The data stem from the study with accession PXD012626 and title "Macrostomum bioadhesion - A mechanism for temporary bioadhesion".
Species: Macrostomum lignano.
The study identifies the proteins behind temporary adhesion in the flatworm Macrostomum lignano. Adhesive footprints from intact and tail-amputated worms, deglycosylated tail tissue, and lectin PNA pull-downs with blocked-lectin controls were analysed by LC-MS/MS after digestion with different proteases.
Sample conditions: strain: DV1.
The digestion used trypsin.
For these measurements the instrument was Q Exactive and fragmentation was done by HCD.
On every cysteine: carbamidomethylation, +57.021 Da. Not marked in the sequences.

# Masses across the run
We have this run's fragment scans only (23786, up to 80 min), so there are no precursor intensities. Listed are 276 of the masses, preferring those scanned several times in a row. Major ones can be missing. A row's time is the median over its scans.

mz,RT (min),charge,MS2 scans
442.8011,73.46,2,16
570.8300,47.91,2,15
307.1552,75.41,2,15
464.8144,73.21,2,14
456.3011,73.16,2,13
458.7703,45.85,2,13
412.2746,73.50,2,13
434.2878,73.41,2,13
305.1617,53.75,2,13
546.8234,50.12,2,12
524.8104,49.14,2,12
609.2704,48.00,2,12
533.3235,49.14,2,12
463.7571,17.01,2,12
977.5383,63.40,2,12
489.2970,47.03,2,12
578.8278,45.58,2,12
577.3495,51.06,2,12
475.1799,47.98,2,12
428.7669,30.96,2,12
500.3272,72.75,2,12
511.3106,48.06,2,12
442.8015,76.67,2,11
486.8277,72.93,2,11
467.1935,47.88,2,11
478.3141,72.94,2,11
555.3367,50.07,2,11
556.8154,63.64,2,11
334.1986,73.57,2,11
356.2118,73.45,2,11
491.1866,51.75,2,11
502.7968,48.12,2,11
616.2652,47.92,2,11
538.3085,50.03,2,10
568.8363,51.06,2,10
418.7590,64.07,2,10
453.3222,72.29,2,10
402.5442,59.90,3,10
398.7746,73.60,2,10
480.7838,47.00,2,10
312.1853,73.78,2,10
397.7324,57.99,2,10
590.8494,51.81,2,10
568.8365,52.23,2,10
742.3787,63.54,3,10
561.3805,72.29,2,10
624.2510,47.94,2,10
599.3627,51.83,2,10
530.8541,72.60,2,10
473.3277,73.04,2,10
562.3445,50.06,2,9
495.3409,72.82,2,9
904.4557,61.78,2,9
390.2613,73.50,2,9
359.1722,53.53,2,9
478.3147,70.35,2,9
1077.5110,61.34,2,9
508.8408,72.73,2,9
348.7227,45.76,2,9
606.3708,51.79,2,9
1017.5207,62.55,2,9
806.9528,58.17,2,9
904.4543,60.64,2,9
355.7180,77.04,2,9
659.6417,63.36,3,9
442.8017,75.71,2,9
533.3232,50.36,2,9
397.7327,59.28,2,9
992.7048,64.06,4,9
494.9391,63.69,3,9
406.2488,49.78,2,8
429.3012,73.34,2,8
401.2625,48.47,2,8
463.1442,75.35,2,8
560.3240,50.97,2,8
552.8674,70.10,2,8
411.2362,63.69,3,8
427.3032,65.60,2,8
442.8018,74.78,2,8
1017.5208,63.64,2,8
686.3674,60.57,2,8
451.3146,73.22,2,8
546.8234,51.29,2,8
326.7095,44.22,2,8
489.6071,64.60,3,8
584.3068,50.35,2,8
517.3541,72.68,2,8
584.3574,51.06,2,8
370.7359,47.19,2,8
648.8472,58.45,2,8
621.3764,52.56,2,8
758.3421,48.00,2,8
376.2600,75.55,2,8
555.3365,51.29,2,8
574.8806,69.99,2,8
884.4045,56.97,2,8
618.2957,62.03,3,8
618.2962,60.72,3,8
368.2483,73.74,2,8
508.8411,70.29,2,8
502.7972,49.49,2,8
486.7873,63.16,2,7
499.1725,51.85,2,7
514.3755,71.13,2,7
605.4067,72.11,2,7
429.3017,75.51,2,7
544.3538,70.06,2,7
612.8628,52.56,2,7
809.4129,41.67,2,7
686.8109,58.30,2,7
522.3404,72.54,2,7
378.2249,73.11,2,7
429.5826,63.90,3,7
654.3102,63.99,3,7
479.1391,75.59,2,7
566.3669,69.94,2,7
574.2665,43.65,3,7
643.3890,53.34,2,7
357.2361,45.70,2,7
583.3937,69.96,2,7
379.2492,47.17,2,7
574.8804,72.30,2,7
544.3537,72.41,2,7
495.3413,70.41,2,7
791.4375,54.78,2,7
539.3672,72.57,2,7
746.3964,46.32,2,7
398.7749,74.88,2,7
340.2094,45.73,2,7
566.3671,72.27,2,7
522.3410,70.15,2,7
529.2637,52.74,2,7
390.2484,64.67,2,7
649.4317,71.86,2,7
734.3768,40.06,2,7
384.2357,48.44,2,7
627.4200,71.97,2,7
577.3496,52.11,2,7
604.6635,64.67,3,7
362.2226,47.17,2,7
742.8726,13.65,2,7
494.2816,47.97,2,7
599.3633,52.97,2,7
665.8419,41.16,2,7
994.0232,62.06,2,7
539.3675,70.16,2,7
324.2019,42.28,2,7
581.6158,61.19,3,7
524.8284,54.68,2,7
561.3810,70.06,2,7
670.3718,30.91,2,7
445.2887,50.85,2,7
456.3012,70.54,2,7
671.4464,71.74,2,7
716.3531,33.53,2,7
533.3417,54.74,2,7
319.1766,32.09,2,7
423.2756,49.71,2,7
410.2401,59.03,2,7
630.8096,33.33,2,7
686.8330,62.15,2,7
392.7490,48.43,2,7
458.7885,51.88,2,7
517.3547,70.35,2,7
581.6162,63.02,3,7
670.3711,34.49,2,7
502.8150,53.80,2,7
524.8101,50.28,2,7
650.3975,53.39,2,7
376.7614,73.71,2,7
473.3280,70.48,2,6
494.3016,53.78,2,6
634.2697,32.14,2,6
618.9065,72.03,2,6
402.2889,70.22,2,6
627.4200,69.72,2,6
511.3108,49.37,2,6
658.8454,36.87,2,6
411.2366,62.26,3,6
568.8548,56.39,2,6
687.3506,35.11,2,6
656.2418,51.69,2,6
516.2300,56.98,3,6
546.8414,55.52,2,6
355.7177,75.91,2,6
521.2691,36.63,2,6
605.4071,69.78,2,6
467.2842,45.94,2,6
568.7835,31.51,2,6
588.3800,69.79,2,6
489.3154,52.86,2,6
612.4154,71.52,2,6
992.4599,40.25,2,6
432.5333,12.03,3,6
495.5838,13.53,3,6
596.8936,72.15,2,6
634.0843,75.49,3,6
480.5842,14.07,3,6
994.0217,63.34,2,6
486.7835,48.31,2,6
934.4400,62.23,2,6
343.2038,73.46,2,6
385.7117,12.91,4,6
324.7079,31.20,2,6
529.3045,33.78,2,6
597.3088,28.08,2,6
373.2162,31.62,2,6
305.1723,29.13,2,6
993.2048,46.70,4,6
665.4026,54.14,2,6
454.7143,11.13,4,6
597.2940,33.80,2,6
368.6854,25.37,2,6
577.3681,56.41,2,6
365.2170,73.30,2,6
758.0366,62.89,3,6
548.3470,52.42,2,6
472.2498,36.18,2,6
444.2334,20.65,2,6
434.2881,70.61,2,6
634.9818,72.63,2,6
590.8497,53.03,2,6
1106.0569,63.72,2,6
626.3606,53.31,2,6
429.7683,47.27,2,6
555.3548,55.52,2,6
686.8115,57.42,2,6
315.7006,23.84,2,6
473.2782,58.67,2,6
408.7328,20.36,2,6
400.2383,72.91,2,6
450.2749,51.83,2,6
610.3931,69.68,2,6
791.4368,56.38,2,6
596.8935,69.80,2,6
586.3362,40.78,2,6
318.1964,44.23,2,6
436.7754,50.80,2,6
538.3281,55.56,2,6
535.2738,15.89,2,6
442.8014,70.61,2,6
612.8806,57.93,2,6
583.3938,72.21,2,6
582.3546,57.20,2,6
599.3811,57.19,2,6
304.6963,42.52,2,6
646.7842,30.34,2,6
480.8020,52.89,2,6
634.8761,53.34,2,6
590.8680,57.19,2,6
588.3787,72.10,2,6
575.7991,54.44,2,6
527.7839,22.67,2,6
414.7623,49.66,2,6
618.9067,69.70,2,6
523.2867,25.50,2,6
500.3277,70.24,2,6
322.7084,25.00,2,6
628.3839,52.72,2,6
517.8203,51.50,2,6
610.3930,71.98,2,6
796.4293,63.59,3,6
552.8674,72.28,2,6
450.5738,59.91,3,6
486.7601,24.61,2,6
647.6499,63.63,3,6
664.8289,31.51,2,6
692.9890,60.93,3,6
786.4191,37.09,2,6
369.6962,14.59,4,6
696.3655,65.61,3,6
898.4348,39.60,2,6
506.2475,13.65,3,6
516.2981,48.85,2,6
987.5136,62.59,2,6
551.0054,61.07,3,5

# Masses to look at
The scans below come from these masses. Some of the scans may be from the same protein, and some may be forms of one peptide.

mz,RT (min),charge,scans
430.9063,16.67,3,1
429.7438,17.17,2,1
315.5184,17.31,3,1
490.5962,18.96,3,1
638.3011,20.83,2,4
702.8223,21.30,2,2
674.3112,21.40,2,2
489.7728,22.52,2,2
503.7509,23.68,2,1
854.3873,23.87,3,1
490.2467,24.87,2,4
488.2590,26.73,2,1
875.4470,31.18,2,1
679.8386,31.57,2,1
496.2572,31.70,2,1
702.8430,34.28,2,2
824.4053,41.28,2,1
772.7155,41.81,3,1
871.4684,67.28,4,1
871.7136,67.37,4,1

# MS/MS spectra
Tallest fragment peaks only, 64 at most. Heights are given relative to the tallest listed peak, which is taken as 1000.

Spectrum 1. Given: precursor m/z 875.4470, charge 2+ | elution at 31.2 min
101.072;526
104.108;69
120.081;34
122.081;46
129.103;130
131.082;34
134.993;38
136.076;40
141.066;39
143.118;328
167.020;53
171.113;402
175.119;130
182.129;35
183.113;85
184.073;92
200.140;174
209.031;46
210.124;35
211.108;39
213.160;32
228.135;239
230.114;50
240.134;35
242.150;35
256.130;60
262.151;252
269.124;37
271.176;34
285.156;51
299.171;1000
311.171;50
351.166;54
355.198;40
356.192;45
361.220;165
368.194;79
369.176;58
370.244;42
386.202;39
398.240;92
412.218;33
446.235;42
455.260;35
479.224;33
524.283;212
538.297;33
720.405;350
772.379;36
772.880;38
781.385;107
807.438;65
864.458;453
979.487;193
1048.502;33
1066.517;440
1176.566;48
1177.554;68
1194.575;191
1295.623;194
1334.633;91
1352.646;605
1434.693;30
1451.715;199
Peak assignments: 175.119 [y1 +R], 262.151 [y2 +S], 361.220 [y3 +V], 524.283 [y4 +Y], 720.405 [y6 +PV], 807.438 [y7 +S], 864.458 [y8 +G], 979.487 [y9 +D], 1066.517 [y10 +S], 1194.575 [y11 +Q], 1295.623 [y12 +T], 1352.646 [y13 +G], 1451.715 [y14 +V], 171.113 [b2 +AV], 299.171 [b3 +Q], 398.240 [b4 +V], 455.260 [b5 +G], 1048.502 [y10-H2O], 1176.566 [y11-H2O], 1177.554 [y11-NH3], 1334.633 [y13-H2O], 1434.693 [y14-NH3], 781.385 [y15-H2O++], 538.297 [b6-H2O], 143.118 [a2], 271.176 [a3], 370.244 [a4], 200.140 [internal-VQ-CO], 228.135 [internal-VQ], 230.114 [internal-TQ], 285.156 [internal-QVG], 386.202 [internal-QVGT], 101.072 [Imm-Q], 136.076 [Imm-Y]
Assignment: AVQVGTQSDGSPVYVSR (99%)
Protein: a variant or close relative of DUF3421 domain-containing protein (BOX15_Mlig034094g2, A0A267E679)

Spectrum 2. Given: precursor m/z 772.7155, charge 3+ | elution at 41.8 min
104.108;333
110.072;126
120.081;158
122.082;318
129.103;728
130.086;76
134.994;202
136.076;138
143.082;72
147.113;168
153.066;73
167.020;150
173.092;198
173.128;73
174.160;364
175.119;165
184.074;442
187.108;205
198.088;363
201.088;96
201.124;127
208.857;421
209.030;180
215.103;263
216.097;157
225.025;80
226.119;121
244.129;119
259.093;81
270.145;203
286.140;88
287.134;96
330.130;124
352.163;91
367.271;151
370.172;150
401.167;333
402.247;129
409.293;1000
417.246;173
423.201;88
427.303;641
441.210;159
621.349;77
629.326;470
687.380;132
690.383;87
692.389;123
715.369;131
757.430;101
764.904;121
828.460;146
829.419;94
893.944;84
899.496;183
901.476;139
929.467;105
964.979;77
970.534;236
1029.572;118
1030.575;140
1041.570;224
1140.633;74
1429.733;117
Peak assignments: 147.113 [y1 +K], 417.246 [y5], 629.326 [y7 +PD], 757.430 [y8 +K], 828.460 [y9 +A], 899.496 [y10 +A], 970.534 [y11 +A], 1041.570 [y12 +A], 1140.633 [y13 +V], 1429.733 [y16 +SSD], 715.369 [y16++], 764.904 [y17++ +V], 829.419 [y18++ +E], 893.944 [y19++ +E], 929.467 [y20++ +A], 964.979 [y21++ +A], 216.097 [b3 +GSA], 287.134 [b4 +A], 129.103 [y1-H2O], 130.086 [y1-NH3], 201.124 [y2-NH3], 198.088 [b3-H2O], 370.172 [b5-H2O], 441.210 [b6-H2O], 226.119 [internal-AAT-H2O], 244.129 [internal-AAT], 286.140 [internal-DVA], 330.130 [internal-AEE], 401.167 [internal-AAEE]
Assignment: GSAATAAEEVSSDVAAAAKPDAGAAK (99%)
Protein: C2H2-type domain-containing protein (BOX15_Mlig028731g1, A0A267FPI1)

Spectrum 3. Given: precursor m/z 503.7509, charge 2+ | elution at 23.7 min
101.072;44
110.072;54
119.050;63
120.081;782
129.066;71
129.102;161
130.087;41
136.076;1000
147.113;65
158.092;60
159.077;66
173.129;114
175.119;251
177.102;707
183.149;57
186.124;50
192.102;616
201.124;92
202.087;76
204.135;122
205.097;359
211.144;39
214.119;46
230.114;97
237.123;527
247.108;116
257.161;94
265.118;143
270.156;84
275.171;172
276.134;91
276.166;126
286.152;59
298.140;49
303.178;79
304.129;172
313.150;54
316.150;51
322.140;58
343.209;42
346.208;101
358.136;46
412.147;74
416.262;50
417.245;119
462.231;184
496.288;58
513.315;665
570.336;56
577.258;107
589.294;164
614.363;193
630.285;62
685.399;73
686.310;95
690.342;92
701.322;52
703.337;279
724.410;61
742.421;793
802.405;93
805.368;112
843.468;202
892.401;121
Peak assignments: 147.113 [y1 +K], 204.135 [y2 +G], 275.171 [y3 +A], 346.208 [y4 +A], 417.245 [y5 +A], 589.294 [y7 +GD], 703.337 [y8 +N], 802.405 [y9 +V], 205.097 [b2 +GF], 129.102 [y1-H2O], 130.087 [y1-NH3], 186.124 [y2-H2O], 257.161 [y3-H2O], 686.310 [y8-NH3], 286.152 [b3-H2O], 177.102 [a2], 214.119 [internal-AAA], 358.136 [internal-NGDA], 120.081 [Imm-F]
Assignment: GFVNGDAAAGK (99%)
Protein: DUF3421 domain-containing protein (BOX15_Mlig034094g2, A0A267E679)
Likely interfering peptide: YTGATPIAGR/2 at m/z 503.77, with 175.119 [y1], 265.118 [b2], 303.178 [y3], 322.140 [b3], 416.262 [y4], 513.315 [y5], 614.363 [y6], 685.399 [y7], 742.421 [y8], 843.468 [y9]

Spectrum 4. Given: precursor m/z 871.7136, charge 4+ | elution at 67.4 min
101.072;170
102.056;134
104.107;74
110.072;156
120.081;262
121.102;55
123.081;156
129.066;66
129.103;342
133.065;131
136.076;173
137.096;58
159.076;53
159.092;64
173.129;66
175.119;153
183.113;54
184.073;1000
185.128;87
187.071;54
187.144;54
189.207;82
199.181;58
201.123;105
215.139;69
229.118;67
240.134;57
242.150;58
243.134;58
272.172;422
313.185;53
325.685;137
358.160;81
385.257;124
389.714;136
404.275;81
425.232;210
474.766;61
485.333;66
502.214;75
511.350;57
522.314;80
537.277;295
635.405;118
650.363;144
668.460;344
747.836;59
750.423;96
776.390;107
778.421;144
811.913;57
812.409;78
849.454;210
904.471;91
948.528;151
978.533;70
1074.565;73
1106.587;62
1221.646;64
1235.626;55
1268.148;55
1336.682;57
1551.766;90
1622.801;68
Peak assignments: 175.119 [y1 +R], 272.172 [y2 +P], 385.257 [y3 +L], 522.314 [y4 +H], 635.405 [y5 +L], 750.423 [y6 +D], 978.533 [y8 +EV], 1106.587 [y9 +Q], 1235.626 [y10 +E], 1336.682 [y11 +T], 1551.766 [y14 +GSA], 776.390 [y14++], 1622.801 [y15 +A], 811.913 [y15++], 1074.565 [y20++], 537.277 [b6], 650.363 [b7 +L], 325.685 [b7++], 778.421 [b8 +Q], 389.714 [b8++], 849.454 [b9 +A], 425.232 [b9++], 948.528 [b10 +V], 474.766 [b10++], 129.066 [internal-AG], 159.076 [internal-SA], 173.129 [internal-LS-CO], 183.113 [internal-LS-H2O], 185.128 [internal-AL], 201.123 [internal-LS], 215.139 [internal-LE-CO], 229.118 [internal-DI], 242.150 [internal-LQ], 243.134 [internal-LE], 313.185 [internal-ALQ], 358.160 [internal-LED], 101.072 [Imm-Q], 102.056 [Imm-E], 110.072 [Imm-H], 812.409 [y15++ isotope]
Assignment: HGLSAALQAVGSLEDILALAGSATEQEVDLHLPR picked at isotope +2 (99%)
Protein: SERPIN domain-containing protein (A0A1I8II31)

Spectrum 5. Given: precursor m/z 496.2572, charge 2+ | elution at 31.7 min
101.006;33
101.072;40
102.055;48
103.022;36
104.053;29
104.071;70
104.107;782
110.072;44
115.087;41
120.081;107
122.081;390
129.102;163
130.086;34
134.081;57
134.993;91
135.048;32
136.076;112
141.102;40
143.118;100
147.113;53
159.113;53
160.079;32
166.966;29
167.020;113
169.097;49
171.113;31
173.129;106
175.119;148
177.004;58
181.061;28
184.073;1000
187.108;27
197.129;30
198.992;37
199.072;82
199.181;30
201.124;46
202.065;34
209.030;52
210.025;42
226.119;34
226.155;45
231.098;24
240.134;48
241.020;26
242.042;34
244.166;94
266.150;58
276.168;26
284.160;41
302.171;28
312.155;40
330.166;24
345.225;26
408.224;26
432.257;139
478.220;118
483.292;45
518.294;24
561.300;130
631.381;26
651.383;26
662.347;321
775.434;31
Peak assignments: 175.119 [y1 +R], 345.225 [y3 +AV], 432.257 [y4 +S], 561.300 [y5 +E], 662.347 [y6 +T], 775.434 [y7 +L], 330.166 [b3 +[Acetyl]-SSL], 199.072 [b2-H2O], 312.155 [b3-H2O], 102.055 [a1], 302.171 [a3]
Assignment: [Acetyl]-SSLTESAVR (99%)
Protein: SERPIN domain-containing protein (A0A1I8II31)

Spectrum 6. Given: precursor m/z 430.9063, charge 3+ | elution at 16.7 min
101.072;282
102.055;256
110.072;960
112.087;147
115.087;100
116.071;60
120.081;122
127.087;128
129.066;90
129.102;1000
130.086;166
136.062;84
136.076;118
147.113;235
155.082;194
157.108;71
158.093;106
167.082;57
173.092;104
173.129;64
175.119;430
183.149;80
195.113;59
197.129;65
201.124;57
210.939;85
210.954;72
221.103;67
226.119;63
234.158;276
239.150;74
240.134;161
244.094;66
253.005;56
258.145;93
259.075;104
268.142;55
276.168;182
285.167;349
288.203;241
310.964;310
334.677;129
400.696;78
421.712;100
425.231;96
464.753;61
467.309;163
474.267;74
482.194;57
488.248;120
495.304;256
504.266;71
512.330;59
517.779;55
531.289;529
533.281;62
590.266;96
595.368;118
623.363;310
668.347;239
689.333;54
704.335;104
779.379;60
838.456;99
Peak assignments: 175.119 [y1 +R], 288.203 [y2 +L], 474.267 [y4 +GE], 531.289 [y5 +G], 668.347 [y6 +H], 334.677 [y6++], 285.167 [b2 +RQ], 495.304 [b4 +PI], 623.363 [b5 +Q], 157.108 [y1-H2O], 158.093 [y1-NH3], 779.379 [y7-NH3], 268.142 [b2-NH3], 239.150 [b4-H2O++], 467.309 [a4], 595.368 [a5], 425.231 [p-NH3+++], 244.094 [internal-GGE], 533.281 [internal-PIQHG], 101.072 [Imm-Q], 102.055 [Imm-E], 110.072 [Imm-H], 112.087 [Imm-R-NH3]
Assignment: RQPIQHGGELR (99%)
Protein: Microtubule associated protein 6 (A0A1I8FUS9)

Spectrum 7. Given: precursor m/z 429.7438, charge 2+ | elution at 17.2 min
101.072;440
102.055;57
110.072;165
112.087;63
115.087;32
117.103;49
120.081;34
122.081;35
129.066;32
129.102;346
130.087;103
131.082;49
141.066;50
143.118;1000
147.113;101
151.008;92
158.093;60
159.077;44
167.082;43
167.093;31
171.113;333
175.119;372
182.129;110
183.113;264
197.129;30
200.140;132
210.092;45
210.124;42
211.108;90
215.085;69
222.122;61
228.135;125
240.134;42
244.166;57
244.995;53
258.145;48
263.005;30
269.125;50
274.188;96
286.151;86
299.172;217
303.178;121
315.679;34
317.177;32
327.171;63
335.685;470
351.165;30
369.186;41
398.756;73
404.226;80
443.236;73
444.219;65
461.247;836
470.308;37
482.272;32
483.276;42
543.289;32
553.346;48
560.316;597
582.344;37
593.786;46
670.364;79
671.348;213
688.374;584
Peak assignments: 175.119 [y1 +R], 303.178 [y2 +Q], 404.226 [y3 +T], 461.247 [y4 +G], 560.316 [y5 +V], 688.374 [y6 +Q], 171.113 [b2 +AV], 299.172 [b3 +Q], 158.093 [y1-NH3], 286.151 [y2-NH3], 443.236 [y4-H2O], 444.219 [y4-NH3], 222.122 [y4-H2O++], 543.289 [y5-NH3], 670.364 [y6-H2O], 671.348 [y6-NH3], 335.685 [y6-H2O++], 143.118 [a2], 131.082 [internal-GT-CO], 141.066 [internal-GT-H2O], 159.077 [internal-GT], 200.140 [internal-VQ-CO], 228.135 [internal-VQ], 240.134 [internal-VGT-H2O], 258.145 [internal-VGT], 101.072 [Imm-Q], 112.087 [Imm-R-NH3]
Assignment: AVQVGTQR (98%)
Protein: DUF3421 domain-containing protein (BOX15_Mlig034094g2, A0A267E679)

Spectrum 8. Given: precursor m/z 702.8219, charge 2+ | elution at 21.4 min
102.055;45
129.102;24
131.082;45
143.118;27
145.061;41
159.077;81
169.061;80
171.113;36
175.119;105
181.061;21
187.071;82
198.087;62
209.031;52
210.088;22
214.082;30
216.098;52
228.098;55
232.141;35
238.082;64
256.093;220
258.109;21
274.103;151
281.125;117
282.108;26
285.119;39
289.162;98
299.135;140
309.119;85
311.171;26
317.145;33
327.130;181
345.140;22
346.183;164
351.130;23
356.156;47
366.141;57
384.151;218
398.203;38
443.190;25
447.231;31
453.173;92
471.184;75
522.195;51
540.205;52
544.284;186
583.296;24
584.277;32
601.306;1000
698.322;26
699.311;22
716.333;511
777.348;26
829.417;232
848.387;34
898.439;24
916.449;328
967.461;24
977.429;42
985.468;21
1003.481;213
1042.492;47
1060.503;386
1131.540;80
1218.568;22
Peak assignments: 175.119 [y1 +R], 232.141 [y2 +G], 289.162 [y3 +G], 346.183 [y4 +G], 447.231 [y5 +T], 544.284 [y6 +P], 601.306 [y7 +G], 716.333 [y8 +D], 829.417 [y9 +L], 916.449 [y10 +S], 1003.481 [y11 +S], 1060.503 [y12 +G], 1131.540 [y13 +A], 1218.568 [y14 +S], 187.071 [b2 +EG], 274.103 [b3 +S], 345.140 [b4 +A], 583.296 [y7-H2O], 584.277 [y7-NH3], 698.322 [y8-H2O], 699.311 [y8-NH3], 898.439 [y10-H2O], 985.468 [y11-H2O], 1042.492 [y12-H2O], 169.061 [b2-H2O], 256.093 [b3-H2O], 327.130 [b4-H2O], 384.151 [b5-H2O], 471.184 [b6-H2O], 102.055 [a1], 159.077 [a2], 317.145 [a4], 145.061 [internal-GS], 198.087 [internal-GSA-H2O], 216.098 [internal-GSA]
Assignment: EGSAGSSLDGPTGGGR (99%)
Protein: Uncharacterized protein (BOX15_Mlig018922g1, A0A267ELY3)

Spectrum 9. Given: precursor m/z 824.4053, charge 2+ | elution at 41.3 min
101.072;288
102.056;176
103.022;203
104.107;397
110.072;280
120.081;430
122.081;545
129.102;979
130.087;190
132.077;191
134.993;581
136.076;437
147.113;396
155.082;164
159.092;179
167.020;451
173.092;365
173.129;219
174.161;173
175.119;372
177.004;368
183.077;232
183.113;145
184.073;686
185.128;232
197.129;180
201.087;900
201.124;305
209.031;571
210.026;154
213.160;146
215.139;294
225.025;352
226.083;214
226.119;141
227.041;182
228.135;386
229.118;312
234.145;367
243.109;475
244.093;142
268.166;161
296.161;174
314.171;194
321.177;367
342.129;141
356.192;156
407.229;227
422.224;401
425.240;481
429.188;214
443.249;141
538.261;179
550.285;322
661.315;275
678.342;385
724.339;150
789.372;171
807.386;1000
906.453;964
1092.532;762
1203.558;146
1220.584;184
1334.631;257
Peak assignments: 147.113 [y1 +K], 234.145 [y2 +S], 321.177 [y3 +S], 422.224 [y4 +T], 550.285 [y5 +Q], 678.342 [y6 +Q], 807.386 [y7 +E], 906.453 [y8 +V], 1092.532 [y9 +W], 1220.584 [y10 +Q], 1334.631 [y11 +N], 201.087 [b2 +EA], 314.171 [b3 +I], 129.102 [y1-H2O], 130.087 [y1-NH3], 661.315 [y6-NH3], 789.372 [y7-H2O], 1203.558 [y10-NH3], 183.077 [b2-H2O], 296.161 [b3-H2O], 538.261 [b5-H2O], 724.339 [b6-H2O], 102.056 [a1], 173.092 [a2], 185.128 [internal-AI], 201.124 [internal-VE-CO], 228.135 [internal-IN], 229.118 [internal-VE], 243.109 [internal-NQ], 356.192 [internal-INQ], 429.188 [internal-NQW], 101.072 [Imm-Q], 159.092 [Imm-W]
Assignment: EAINQWVEQQTSSK (99%)
Protein: SERPIN domain-containing protein (A0A1I8II31)

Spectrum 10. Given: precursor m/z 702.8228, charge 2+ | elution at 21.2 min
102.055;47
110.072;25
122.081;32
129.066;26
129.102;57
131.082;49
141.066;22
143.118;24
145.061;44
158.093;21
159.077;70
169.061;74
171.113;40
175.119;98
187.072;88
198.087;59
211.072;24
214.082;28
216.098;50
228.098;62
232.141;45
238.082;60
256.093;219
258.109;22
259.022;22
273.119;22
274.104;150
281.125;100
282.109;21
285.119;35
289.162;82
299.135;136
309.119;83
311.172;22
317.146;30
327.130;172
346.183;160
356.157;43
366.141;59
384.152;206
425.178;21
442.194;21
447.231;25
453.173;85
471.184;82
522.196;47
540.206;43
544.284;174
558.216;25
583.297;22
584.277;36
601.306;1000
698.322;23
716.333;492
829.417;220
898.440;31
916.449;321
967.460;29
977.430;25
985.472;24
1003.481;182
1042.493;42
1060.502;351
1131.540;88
Same precursor as scan 8 and at about the same time. The peaks in common include scan 8's y6, y7, y8, y9, y10, y11, y12 and y13.
Peak assignments: 175.119 [y1 +R], 232.141 [y2 +G], 289.162 [y3 +G], 346.183 [y4 +G], 447.231 [y5 +T], 544.284 [y6 +P], 601.306 [y7 +G], 716.333 [y8 +D], 829.417 [y9 +L], 916.449 [y10 +S], 1003.481 [y11 +S], 1060.502 [y12 +G], 1131.540 [y13 +A], 187.072 [b2 +EG], 274.104 [b3 +S], 158.093 [y1-NH3], 583.297 [y7-H2O], 584.277 [y7-NH3], 698.322 [y8-H2O], 898.440 [y10-H2O], 985.472 [y11-H2O], 1042.493 [y12-H2O], 169.061 [b2-H2O], 256.093 [b3-H2O], 327.130 [b4-H2O], 384.152 [b5-H2O], 471.184 [b6-H2O], 558.216 [b7-H2O], 102.055 [a1], 159.077 [a2], 129.066 [internal-AG], 145.061 [internal-GS], 198.087 [internal-GSA-H2O], 216.098 [internal-GSA], 273.119 [internal-GSAG]
Assignment: EGSAGSSLDGPTGGGR (99%)
Protein: Uncharacterized protein (BOX15_Mlig018922g1, A0A267ELY3)

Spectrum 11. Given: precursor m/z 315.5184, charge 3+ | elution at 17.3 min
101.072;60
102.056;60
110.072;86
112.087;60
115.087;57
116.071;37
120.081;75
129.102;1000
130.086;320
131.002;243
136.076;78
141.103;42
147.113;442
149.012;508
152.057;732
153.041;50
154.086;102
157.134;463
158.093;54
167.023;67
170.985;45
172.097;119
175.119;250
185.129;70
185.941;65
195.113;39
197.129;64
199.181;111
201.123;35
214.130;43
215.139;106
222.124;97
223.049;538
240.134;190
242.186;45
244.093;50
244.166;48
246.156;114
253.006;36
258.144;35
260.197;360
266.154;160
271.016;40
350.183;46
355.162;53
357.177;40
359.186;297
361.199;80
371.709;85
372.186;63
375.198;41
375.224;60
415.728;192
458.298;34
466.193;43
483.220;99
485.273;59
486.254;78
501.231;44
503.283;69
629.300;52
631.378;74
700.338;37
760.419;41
Peak assignments: 147.113 [y1 +K], 260.197 [y2 +L], 375.224 [y3 +D], 503.283 [y4 +Q], 631.378 [y5 +K], 760.419 [y6 +E], 185.129 [b2 +AL], 129.102 [y1-H2O], 130.086 [y1-NH3], 242.186 [y2-H2O], 485.273 [y4-H2O], 486.254 [y4-NH3], 371.709 [y6-H2O++], 157.134 [a2], 357.177 [internal-QDL], 372.186 [internal-KQD], 501.231 [internal-EKQD], 101.072 [Imm-Q], 102.056 [Imm-E]
Assignment: ALEKQDLK (98%)
Protein: Large ribosomal subunit protein P1 (BOX15_Mlig009343g3, A0A267G194)

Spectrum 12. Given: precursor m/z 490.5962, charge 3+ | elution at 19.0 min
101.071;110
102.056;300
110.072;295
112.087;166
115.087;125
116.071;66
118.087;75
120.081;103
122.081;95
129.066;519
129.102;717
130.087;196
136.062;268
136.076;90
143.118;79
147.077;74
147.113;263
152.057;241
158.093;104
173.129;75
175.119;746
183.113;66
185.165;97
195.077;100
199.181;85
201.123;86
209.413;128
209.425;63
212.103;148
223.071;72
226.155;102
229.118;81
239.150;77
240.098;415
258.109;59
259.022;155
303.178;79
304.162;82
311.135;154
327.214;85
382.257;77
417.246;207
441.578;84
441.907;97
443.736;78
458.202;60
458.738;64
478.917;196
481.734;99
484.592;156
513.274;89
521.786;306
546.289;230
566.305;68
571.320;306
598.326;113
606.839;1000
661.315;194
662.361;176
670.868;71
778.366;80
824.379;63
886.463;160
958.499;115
Peak assignments: 175.119 [y1 +R], 304.162 [y2 +E], 417.246 [y3 +I], 546.289 [y4 +E], 661.315 [y5 +D], 886.463 [y7 +PK], 443.736 [y7++], 521.786 [y8++ +R], 571.320 [y9++ +V], 606.839 [y10++ +A], 670.868 [y11++ +Q], 258.109 [b2 +EQ], 158.093 [y1-NH3], 513.274 [y8-NH3++], 598.326 [y10-NH3++], 662.361 [y11-NH3++], 240.098 [b2-H2O], 311.135 [b3-H2O], 566.305 [b5-H2O], 102.056 [a1], 484.592 [p-H2O+++], 226.155 [internal-PK], 327.214 [internal-AVR], 382.257 [internal-RPK], 101.071 [Imm-Q], 112.087 [Imm-R-NH3]
Assignment: EQAVRPKDEIER (99%)
Protein: Microtubule associated protein 6 (A0A1I8FUS9)

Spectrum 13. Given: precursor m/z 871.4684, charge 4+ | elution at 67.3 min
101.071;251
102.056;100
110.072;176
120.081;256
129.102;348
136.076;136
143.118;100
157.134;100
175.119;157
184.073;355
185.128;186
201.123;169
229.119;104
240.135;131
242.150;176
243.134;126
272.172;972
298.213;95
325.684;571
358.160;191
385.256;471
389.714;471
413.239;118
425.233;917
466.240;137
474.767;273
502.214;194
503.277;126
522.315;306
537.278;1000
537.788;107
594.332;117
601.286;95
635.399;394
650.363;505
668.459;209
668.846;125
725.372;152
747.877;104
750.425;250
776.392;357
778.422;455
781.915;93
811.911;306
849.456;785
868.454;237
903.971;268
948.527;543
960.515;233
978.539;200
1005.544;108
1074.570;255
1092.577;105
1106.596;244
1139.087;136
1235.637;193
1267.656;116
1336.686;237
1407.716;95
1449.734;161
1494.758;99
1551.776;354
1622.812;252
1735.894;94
Peak assignments: 175.119 [y1 +R], 272.172 [y2 +P], 385.256 [y3 +L], 522.315 [y4 +H], 635.399 [y5 +L], 750.425 [y6 +D], 978.539 [y8 +EV], 1106.596 [y9 +Q], 1235.637 [y10 +E], 1336.686 [y11 +T], 668.846 [y11++], 1407.716 [y12 +A], 1494.758 [y13 +S], 747.877 [y13++], 1551.776 [y14 +G], 776.392 [y14++], 1622.812 [y15 +A], 811.911 [y15++], 1735.894 [y16 +L], 868.454 [y16++], 903.971 [y17++ +A], 960.515 [y18++ +L], 1074.570 [y20++ +DI], 1139.087 [y21++ +E], 1267.656 [y24++ +GSL], 466.240 [b5], 537.278 [b6 +A], 650.363 [b7 +L], 325.684 [b7++], 778.422 [b8 +Q], 389.714 [b8++], 849.456 [b9 +A], 425.233 [b9++], 948.527 [b10 +V], 474.767 [b10++], 1005.544 [b11 +G], 503.277 [b11++], 1092.577 [b12 +S], 1449.734 [b15 +LED], 725.372 [b15++], 781.915 [b16++ +I], 537.788 [b12-H2O++], 594.332 [b13-H2O++], 157.134 [internal-AL-CO], 185.128 [internal-AL], 201.123 [internal-LS], 229.119 [internal-DI], 242.150 [internal-LQ], 243.134 [internal-LE], 298.213 [internal-ILA], 358.160 [internal-LED], 413.239 [internal-DILA], 101.071 [Imm-Q], 102.056 [Imm-E], 110.072 [Imm-H]
Assignment: HGLSAALQAVGSLEDILALAGSATEQEVDLHLPR picked at isotope +1 (99%)
Protein: SERPIN domain-containing protein (A0A1I8II31)

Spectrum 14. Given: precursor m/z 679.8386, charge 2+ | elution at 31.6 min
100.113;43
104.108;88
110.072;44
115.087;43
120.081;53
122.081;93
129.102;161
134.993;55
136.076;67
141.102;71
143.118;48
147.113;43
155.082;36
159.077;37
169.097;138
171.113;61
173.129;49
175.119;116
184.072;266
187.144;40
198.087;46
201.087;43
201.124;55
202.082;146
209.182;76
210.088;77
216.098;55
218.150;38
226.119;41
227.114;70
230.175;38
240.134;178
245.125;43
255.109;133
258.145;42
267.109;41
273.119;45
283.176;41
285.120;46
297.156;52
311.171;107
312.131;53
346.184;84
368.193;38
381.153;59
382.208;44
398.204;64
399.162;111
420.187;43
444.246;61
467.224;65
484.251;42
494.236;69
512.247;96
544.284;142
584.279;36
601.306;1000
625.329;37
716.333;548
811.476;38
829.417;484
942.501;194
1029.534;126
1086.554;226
Peak assignments: 175.119 [y1 +R], 346.184 [y4 +GGG], 544.284 [y6 +PT], 601.306 [y7 +G], 716.333 [y8 +D], 829.417 [y9 +L], 942.501 [y10 +L], 1029.534 [y11 +S], 1086.554 [y12 +G], 202.082 [b3 +GGS], 273.119 [b4 +A], 584.279 [y7-NH3], 184.072 [b3-H2O], 255.109 [b4-H2O], 312.131 [b5-H2O], 399.162 [b6-H2O], 512.247 [b7-H2O], 625.329 [b8-H2O], 245.125 [a4], 155.082 [internal-GP], 159.077 [internal-SA], 173.129 [internal-SL-CO], 198.087 [internal-GSA-H2O], 201.124 [internal-SL], 216.098 [internal-GSA], 240.134 [internal-GSL-H2O], 258.145 [internal-GSL]
Assignment: GGSAGSLLDGPTGGGR (99%)
Protein: Uncharacterized protein (BOX15_Mlig018922g1, A0A267ELY3)

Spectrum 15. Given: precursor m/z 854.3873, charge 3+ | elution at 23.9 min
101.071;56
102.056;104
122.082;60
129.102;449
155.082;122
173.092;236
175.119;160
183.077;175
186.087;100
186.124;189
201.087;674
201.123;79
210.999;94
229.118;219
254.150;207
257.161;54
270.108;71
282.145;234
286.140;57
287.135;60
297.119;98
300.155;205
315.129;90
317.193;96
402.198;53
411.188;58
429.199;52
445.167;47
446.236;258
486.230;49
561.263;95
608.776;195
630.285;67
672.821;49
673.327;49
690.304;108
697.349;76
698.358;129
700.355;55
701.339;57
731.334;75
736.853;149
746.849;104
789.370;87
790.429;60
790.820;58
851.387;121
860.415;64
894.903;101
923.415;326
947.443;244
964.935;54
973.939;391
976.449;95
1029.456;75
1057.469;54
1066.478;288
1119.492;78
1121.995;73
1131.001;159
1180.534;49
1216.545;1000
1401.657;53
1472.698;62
Peak assignments: 175.119 [y1 +R], 317.193 [y3 +AA], 446.236 [y4 +E], 561.263 [y5 +D], 690.304 [y6 +E], 789.370 [y7 +V], 860.415 [y8 +A], 947.443 [y9 +S], 1119.492 [y11 +GD], 1216.545 [y12 +P], 608.776 [y12++], 672.821 [y13++ +K], 1401.657 [y14 +G], 701.339 [y14++], 1472.698 [y15 +A], 736.853 [y15++], 851.387 [y18++ +GGD], 894.903 [y19++ +S], 923.415 [y20++ +G], 973.939 [y21++ +T], 1066.478 [y23++ +GQ], 1131.001 [y24++ +E], 1180.534 [y25++ +V], 201.087 [b2 +EA], 300.155 [b3 +V], 429.199 [b4 +E], 964.935 [y21-H2O++], 1029.456 [y22-NH3++], 1057.469 [y23-H2O++], 1121.995 [y24-H2O++], 183.077 [b2-H2O], 282.145 [b3-H2O], 411.188 [b4-H2O], 102.056 [a1], 173.092 [a2], 155.082 [internal-PG], 186.087 [internal-GQ], 186.124 [internal-GK], 201.123 [internal-VE-CO], 229.118 [internal-VE], 257.161 [internal-AGK], 270.108 [internal-PGD], 286.140 [internal-VEG], 287.135 [internal-GQT], 297.119 [internal-EGQ-H2O], 315.129 [internal-EGQ], 101.071 [Imm-Q], 673.327 [y13++ isotope]
Assignment: EAVEGQTGSGGDAGKPGDSAVEDEAAR picked at isotope +1 (99%)
Protein: Uncharacterized protein (BOX15_Mlig025816g1, A0A267FBP6)

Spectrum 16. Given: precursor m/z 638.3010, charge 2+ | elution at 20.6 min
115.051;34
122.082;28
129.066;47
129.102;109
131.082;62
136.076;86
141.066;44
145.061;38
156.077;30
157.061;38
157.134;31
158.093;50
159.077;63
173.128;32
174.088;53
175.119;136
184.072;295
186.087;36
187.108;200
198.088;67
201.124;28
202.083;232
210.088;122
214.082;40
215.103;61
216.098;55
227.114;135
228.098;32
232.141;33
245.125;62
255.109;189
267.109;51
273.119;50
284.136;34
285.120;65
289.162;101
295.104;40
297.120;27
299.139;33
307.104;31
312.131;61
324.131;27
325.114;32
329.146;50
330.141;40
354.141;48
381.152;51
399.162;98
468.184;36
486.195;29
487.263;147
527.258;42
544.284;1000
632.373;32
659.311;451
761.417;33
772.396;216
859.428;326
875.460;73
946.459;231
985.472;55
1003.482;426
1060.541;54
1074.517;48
Peak assignments: 175.119 [y1 +R], 232.141 [y2 +G], 289.162 [y3 +G], 487.263 [y5 +PT], 544.284 [y6 +G], 659.311 [y7 +D], 772.396 [y8 +L], 859.428 [y9 +S], 946.459 [y10 +S], 1003.482 [y11 +G], 1074.517 [y12 +A], 115.051 [b2 +GG], 202.083 [b3 +S], 273.119 [b4 +A], 330.141 [b5 +G], 158.093 [y1-NH3], 527.258 [y6-NH3], 985.472 [y11-H2O], 184.072 [b3-H2O], 255.109 [b4-H2O], 312.131 [b5-H2O], 399.162 [b6-H2O], 486.195 [b7-H2O], 174.088 [a3], 245.125 [a4], 129.066 [internal-AG], 131.082 [internal-SA-CO], 141.066 [internal-SA-H2O], 145.061 [internal-GS], 159.077 [internal-SA], 173.128 [internal-SL-CO], 198.088 [internal-GSA-H2O], 201.124 [internal-SL], 216.098 [internal-GSA]
Assignment: GGSAGSSLDGPTGGR (99%)
Protein: Uncharacterized protein (BOX15_Mlig018922g1, A0A267ELY3)

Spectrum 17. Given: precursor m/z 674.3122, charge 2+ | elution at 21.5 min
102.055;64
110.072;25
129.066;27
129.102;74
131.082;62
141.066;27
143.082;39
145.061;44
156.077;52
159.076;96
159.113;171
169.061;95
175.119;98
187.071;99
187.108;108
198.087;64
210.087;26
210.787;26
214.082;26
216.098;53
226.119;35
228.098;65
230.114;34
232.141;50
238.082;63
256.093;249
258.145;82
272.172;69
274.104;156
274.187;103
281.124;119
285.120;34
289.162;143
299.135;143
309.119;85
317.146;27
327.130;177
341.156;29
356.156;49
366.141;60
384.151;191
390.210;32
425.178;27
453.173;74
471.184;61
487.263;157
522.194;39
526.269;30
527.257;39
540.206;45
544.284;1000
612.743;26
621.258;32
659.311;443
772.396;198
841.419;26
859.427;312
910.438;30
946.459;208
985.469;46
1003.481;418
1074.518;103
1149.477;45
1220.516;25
Peak assignments: 175.119 [y1 +R], 232.141 [y2 +G], 289.162 [y3 +G], 390.210 [y4 +T], 487.263 [y5 +P], 544.284 [y6 +G], 659.311 [y7 +D], 772.396 [y8 +L], 859.427 [y9 +S], 946.459 [y10 +S], 1003.481 [y11 +G], 1074.518 [y12 +A], 187.071 [b2 +EG], 274.104 [b3 +S], 526.269 [y6-H2O], 527.257 [y6-NH3], 841.419 [y9-H2O], 985.469 [y11-H2O], 169.061 [b2-H2O], 256.093 [b3-H2O], 327.130 [b4-H2O], 384.151 [b5-H2O], 471.184 [b6-H2O], 102.055 [a1], 159.076 [a2], 129.066 [internal-AG], 145.061 [internal-GS], 198.087 [internal-GSA-H2O], 216.098 [internal-GSA]
Assignment: EGSAGSSLDGPTGGR (99%)
Protein: Uncharacterized protein (BOX15_Mlig018922g1, A0A267ELY3)

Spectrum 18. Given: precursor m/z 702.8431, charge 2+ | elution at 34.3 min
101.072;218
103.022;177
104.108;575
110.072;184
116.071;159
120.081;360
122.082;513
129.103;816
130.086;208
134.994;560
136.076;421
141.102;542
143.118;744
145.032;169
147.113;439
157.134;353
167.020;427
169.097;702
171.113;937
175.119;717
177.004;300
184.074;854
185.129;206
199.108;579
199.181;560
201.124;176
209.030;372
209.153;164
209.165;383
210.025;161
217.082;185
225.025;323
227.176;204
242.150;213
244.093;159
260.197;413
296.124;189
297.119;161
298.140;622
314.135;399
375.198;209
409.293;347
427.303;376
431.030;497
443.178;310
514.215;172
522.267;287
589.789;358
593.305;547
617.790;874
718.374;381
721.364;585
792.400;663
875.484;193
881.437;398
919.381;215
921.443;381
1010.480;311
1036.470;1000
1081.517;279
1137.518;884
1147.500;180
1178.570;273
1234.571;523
Peak assignments: 175.119 [y1 +R], 375.198 [y3 +AE], 522.267 [y4 +F], 593.305 [y5 +A], 721.364 [y6 +Q], 792.400 [y7 +A], 921.443 [y8 +E], 1036.470 [y9 +D], 1137.518 [y10 +T], 1234.571 [y11 +P], 617.790 [y11++], 171.113 [b2 +AV], 143.118 [a2], 296.124 [internal-PTD-H2O], 314.135 [internal-PTD], 443.178 [internal-PTDE], 514.215 [internal-PTDEA], 101.072 [Imm-Q], 120.081 [Imm-F]
Assignment: AVPTDEAQAFAER (99%)
Protein: Uncharacterized protein (BOX15_Mlig011041g1, A0A267GJM0)

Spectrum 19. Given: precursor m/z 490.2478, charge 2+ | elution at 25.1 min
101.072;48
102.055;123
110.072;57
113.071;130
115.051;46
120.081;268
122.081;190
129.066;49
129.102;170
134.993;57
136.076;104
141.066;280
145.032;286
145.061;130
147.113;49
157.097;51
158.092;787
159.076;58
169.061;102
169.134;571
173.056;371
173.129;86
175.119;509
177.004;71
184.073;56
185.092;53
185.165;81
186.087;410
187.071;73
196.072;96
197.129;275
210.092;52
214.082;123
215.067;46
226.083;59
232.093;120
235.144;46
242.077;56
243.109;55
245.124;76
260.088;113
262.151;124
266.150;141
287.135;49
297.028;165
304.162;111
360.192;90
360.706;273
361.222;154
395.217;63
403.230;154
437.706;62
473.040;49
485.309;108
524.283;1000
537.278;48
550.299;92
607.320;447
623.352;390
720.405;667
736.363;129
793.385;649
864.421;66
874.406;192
Against scan 1, the neutral mass is about 770.40 Da lighter. Shared peaks include that scan's y1, y2, y3, y4 and y6.
Peak assignments: 175.119 [y1 +R], 262.151 [y2 +S], 361.222 [y3 +V], 524.283 [y4 +Y], 623.352 [y5 +V], 720.405 [y6 +P], 360.706 [y6++], 173.056 [b2 +DG], 260.088 [b3 +S], 158.092 [y1-NH3], 245.124 [y2-NH3], 395.217 [y7-H2O++], 242.077 [b3-H2O], 145.061 [a2], 232.093 [a3], 157.097 [internal-SP-CO], 169.134 [internal-PV-CO], 185.092 [internal-SP], 197.129 [internal-PV], 360.192 [internal-PVY], 136.076 [Imm-Y]
Assignment: DGSPVYVSR (99%)
Protein: DUF3421 domain-containing protein (BOX15_Mlig034094g2, A0A267E679)
Likely interfering peptide: NAGEGFVER/2 at m/z 489.74, with 186.087 [b2], 243.109 [b3], 304.162 [y2], 403.230 [y3], 550.299 [y4], 607.320 [y5], 736.363 [y6], 793.385 [y7], 864.421 [y8]

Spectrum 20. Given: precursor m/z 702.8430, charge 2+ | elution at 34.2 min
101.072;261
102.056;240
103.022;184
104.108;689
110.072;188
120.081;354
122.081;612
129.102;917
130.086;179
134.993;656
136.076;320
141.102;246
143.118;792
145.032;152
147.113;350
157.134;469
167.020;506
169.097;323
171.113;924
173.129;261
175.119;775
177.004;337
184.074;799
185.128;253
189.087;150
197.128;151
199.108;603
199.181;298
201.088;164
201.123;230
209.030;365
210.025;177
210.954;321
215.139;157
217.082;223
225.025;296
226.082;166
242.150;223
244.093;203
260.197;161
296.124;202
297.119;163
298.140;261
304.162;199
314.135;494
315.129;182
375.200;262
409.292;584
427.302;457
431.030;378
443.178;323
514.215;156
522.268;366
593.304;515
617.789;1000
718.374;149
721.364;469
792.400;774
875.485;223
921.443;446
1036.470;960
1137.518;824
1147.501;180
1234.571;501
Same precursor as scan 18 and at about the same time. Recurring here: scan 18's y5, y6, y7, y8, y9, y10, y11 and y11++.
Peak assignments: 175.119 [y1 +R], 304.162 [y2 +E], 375.200 [y3 +A], 522.268 [y4 +F], 593.304 [y5 +A], 721.364 [y6 +Q], 792.400 [y7 +A], 921.443 [y8 +E], 1036.470 [y9 +D], 1137.518 [y10 +T], 1234.571 [y11 +P], 617.789 [y11++], 171.113 [b2 +AV], 143.118 [a2], 296.124 [internal-PTD-H2O], 314.135 [internal-PTD], 443.178 [internal-PTDE], 514.215 [internal-PTDEA], 101.072 [Imm-Q], 102.056 [Imm-E], 120.081 [Imm-F]
Assignment: AVPTDEAQAFAER (99%)
Protein: Uncharacterized protein (BOX15_Mlig011041g1, A0A267GJM0)

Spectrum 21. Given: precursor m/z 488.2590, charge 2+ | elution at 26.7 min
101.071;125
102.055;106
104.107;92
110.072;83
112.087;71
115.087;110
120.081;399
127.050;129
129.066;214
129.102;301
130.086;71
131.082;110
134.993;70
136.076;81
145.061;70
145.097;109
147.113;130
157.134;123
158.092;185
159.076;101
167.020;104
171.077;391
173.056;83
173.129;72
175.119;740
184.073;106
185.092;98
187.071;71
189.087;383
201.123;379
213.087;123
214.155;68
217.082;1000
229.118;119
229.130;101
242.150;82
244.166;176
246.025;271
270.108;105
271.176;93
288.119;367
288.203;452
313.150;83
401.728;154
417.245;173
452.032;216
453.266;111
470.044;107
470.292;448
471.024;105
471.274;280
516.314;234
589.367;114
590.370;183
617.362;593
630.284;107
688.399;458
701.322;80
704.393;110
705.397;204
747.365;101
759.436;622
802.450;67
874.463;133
Peak assignments: 175.119 [y1 +R], 288.203 [y2 +L], 417.245 [y3 +E], 516.314 [y4 +V], 617.362 [y5 +T], 688.399 [y6 +A], 759.436 [y7 +A], 874.463 [y8 +D], 217.082 [b2 +TD], 288.119 [b3 +A], 158.092 [y1-NH3], 271.176 [y2-NH3], 270.108 [b3-H2O], 189.087 [a2], 159.076 [internal-DA-CO], 173.129 [internal-TV-CO], 187.071 [internal-DA], 201.123 [internal-TV], 229.118 [internal-VE], 102.055 [Imm-E], 112.087 [Imm-R-NH3]
Assignment: TDAATVELR (99%)
Protein: Single-stranded DNA-binding protein (BOX15_Mlig002424g1, A0A267DU37)

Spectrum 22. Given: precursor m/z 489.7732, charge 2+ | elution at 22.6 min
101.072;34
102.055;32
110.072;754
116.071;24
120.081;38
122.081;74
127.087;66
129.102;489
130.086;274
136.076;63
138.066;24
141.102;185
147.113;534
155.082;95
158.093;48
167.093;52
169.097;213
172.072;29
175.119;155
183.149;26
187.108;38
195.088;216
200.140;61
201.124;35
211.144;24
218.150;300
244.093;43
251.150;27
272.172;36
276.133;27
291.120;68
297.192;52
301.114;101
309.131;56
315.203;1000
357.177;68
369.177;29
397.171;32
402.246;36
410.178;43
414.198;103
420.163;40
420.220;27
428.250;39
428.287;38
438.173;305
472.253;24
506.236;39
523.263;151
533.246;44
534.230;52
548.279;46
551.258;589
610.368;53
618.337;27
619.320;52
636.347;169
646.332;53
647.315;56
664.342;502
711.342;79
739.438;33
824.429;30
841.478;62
Peak assignments: 147.113 [y1 +K], 218.150 [y2 +A], 315.203 [y3 +P], 428.287 [y4 +I], 841.478 [y8], 195.088 [b2 +HG], 309.131 [b3 +N], 438.173 [b4 +E], 551.258 [b5 +L], 276.133 [b5++], 664.342 [b6 +I], 129.102 [y1-H2O], 130.086 [y1-NH3], 200.140 [y2-H2O], 201.124 [y2-NH3], 297.192 [y3-H2O], 291.120 [b3-H2O], 420.163 [b4-H2O], 533.246 [b5-H2O], 534.230 [b5-NH3], 646.332 [b6-H2O], 647.315 [b6-NH3], 167.093 [a2], 410.178 [a4], 523.263 [a5], 636.347 [a6], 141.102 [internal-PA-CO], 169.097 [internal-PA], 172.072 [internal-GN], 183.149 [internal-IP-CO], 211.144 [internal-IP], 244.093 [internal-NE], 301.114 [internal-GNE], 357.177 [internal-NEL], 414.198 [internal-GNEL], 102.055 [Imm-E], 110.072 [Imm-H]
Assignment: HGNELIPAK (99%)
Protein: DUF3421 domain-containing protein (BOX15_Mlig034094g2, A0A267E679)

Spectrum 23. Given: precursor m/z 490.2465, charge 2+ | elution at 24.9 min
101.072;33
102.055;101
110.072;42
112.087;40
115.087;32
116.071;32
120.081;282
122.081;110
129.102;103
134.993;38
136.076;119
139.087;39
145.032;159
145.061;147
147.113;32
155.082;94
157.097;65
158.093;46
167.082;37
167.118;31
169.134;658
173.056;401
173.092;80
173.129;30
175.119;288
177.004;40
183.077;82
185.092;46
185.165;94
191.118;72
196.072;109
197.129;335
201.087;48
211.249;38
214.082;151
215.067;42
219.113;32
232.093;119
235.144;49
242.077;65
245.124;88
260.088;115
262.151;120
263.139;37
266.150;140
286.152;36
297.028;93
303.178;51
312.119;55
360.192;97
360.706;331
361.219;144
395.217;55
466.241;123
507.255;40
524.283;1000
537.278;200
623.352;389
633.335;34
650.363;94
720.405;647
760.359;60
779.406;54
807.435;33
Same precursor as scan 19 and at about the same time. Shared peaks include scan 19's b3, y1, y2, y3, y4, y5, y6 and y6++.
Peak assignments: 175.119 [y1 +R], 262.151 [y2 +S], 361.219 [y3 +V], 524.283 [y4 +Y], 623.352 [y5 +V], 720.405 [y6 +P], 360.706 [y6++], 807.435 [y7 +S], 173.056 [b2 +DG], 260.088 [b3 +S], 158.093 [y1-NH3], 245.124 [y2-NH3], 507.255 [y4-NH3], 303.178 [y5-H2O++], 395.217 [y7-H2O++], 242.077 [b3-H2O], 145.061 [a2], 232.093 [a3], 157.097 [internal-SP-CO], 167.082 [internal-SP-H2O], 169.134 [internal-PV-CO], 185.092 [internal-SP], 197.129 [internal-PV], 235.144 [internal-VY-CO], 263.139 [internal-VY], 360.192 [internal-PVY], 112.087 [Imm-R-NH3], 136.076 [Imm-Y]
Assignment: DGSPVYVSR (99%)
Protein: DUF3421 domain-containing protein (BOX15_Mlig034094g2, A0A267E679)
Likely interfering peptide: EAELAYQR/2 at m/z 490.25, with 201.087 [b2], 466.241 [y3], 537.278 [y4], 650.363 [y5], 779.406 [y6]

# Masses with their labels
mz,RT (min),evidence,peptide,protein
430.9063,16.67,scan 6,RQPIQHGGELR,Microtubule associated protein 6 (A0A1I8FUS9)
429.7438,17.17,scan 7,AVQVGTQR,DUF3421 domain-containing protein (A0A267E679)
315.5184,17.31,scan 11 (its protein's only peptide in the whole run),ALEKQDLK,Large ribosomal subunit protein P1 (A0A267G194) (rests on one peptide)
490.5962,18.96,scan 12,EQAVRPKDEIER,Microtubule associated protein 6 (A0A1I8FUS9)
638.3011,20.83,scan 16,GGSAGSSLDGPTGGR,Uncharacterized protein (A0A267ELY3)
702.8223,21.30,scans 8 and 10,EGSAGSSLDGPTGGGR,Uncharacterized protein (A0A267ELY3)
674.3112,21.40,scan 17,EGSAGSSLDGPTGGR,Uncharacterized protein (A0A267ELY3)
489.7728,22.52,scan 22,HGNELIPAK,DUF3421 domain-containing protein (A0A267E679)
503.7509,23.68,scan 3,GFVNGDAAAGK,DUF3421 domain-containing protein (A0A267E679)
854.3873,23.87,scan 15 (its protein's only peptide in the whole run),EAVEGQTGSGGDAGKPGDSAVEDEAAR picked at isotope +1,Uncharacterized protein (A0A267FBP6) (rests on one peptide)
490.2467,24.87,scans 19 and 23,DGSPVYVSR,DUF3421 domain-containing protein (A0A267E679)
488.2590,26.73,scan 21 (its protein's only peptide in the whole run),TDAATVELR,Single-stranded DNA-binding protein (A0A267DU37) (rests on one peptide)
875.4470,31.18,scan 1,AVQVGTQSDGSPVYVSR,a variant or close relative of DUF3421 domain-containing protein (A0A267E679)
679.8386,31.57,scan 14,GGSAGSLLDGPTGGGR,Uncharacterized protein (A0A267ELY3)
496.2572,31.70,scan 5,[Acetyl]-SSLTESAVR,SERPIN domain-containing protein (A0A1I8II31)
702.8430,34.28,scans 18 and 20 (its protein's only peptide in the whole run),AVPTDEAQAFAER,Uncharacterized protein (A0A267GJM0) (rests on one peptide)
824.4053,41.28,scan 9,EAINQWVEQQTSSK,SERPIN domain-containing protein (A0A1I8II31)
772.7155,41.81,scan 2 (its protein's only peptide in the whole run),GSAATAAEEVSSDVAAAAKPDAGAAK,C2H2-type domain-containing protein (A0A267FPI1) (rests on one peptide)
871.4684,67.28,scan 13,HGLSAALQAVGSLEDILALAGSATEQEVDLHLPR picked at isotope +1,SERPIN domain-containing protein (A0A1I8II31)
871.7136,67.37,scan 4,HGLSAALQAVGSLEDILALAGSATEQEVDLHLPR picked at isotope +2,SERPIN domain-containing protein (A0A1I8II31)

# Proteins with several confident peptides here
- Scans 1, 3, 7, 19, 22 and 23: 5 peptides of DUF3421 domain-containing protein (BOX15_Mlig034094g2, A0A267E679) or of its close relatives.
- Scans 4, 5, 9 and 13: 3 peptides of SERPIN domain-containing protein (A0A1I8II31). These scans cover residues 2-10, 130-143 and 641-674 of its 782 residues.
- Scans 6 and 12: 2 peptides of Microtubule associated protein 6 (A0A1I8FUS9). These scans cover residues 98-109 and 278-288 of its 403 residues.
- Scans 8, 10, 14, 16 and 17: 4 peptides of Uncharacterized protein (BOX15_Mlig018922g1, A0A267ELY3). These scans cover residues 238-253, 270-284, 363-378 and 394-408 of its 3264 residues.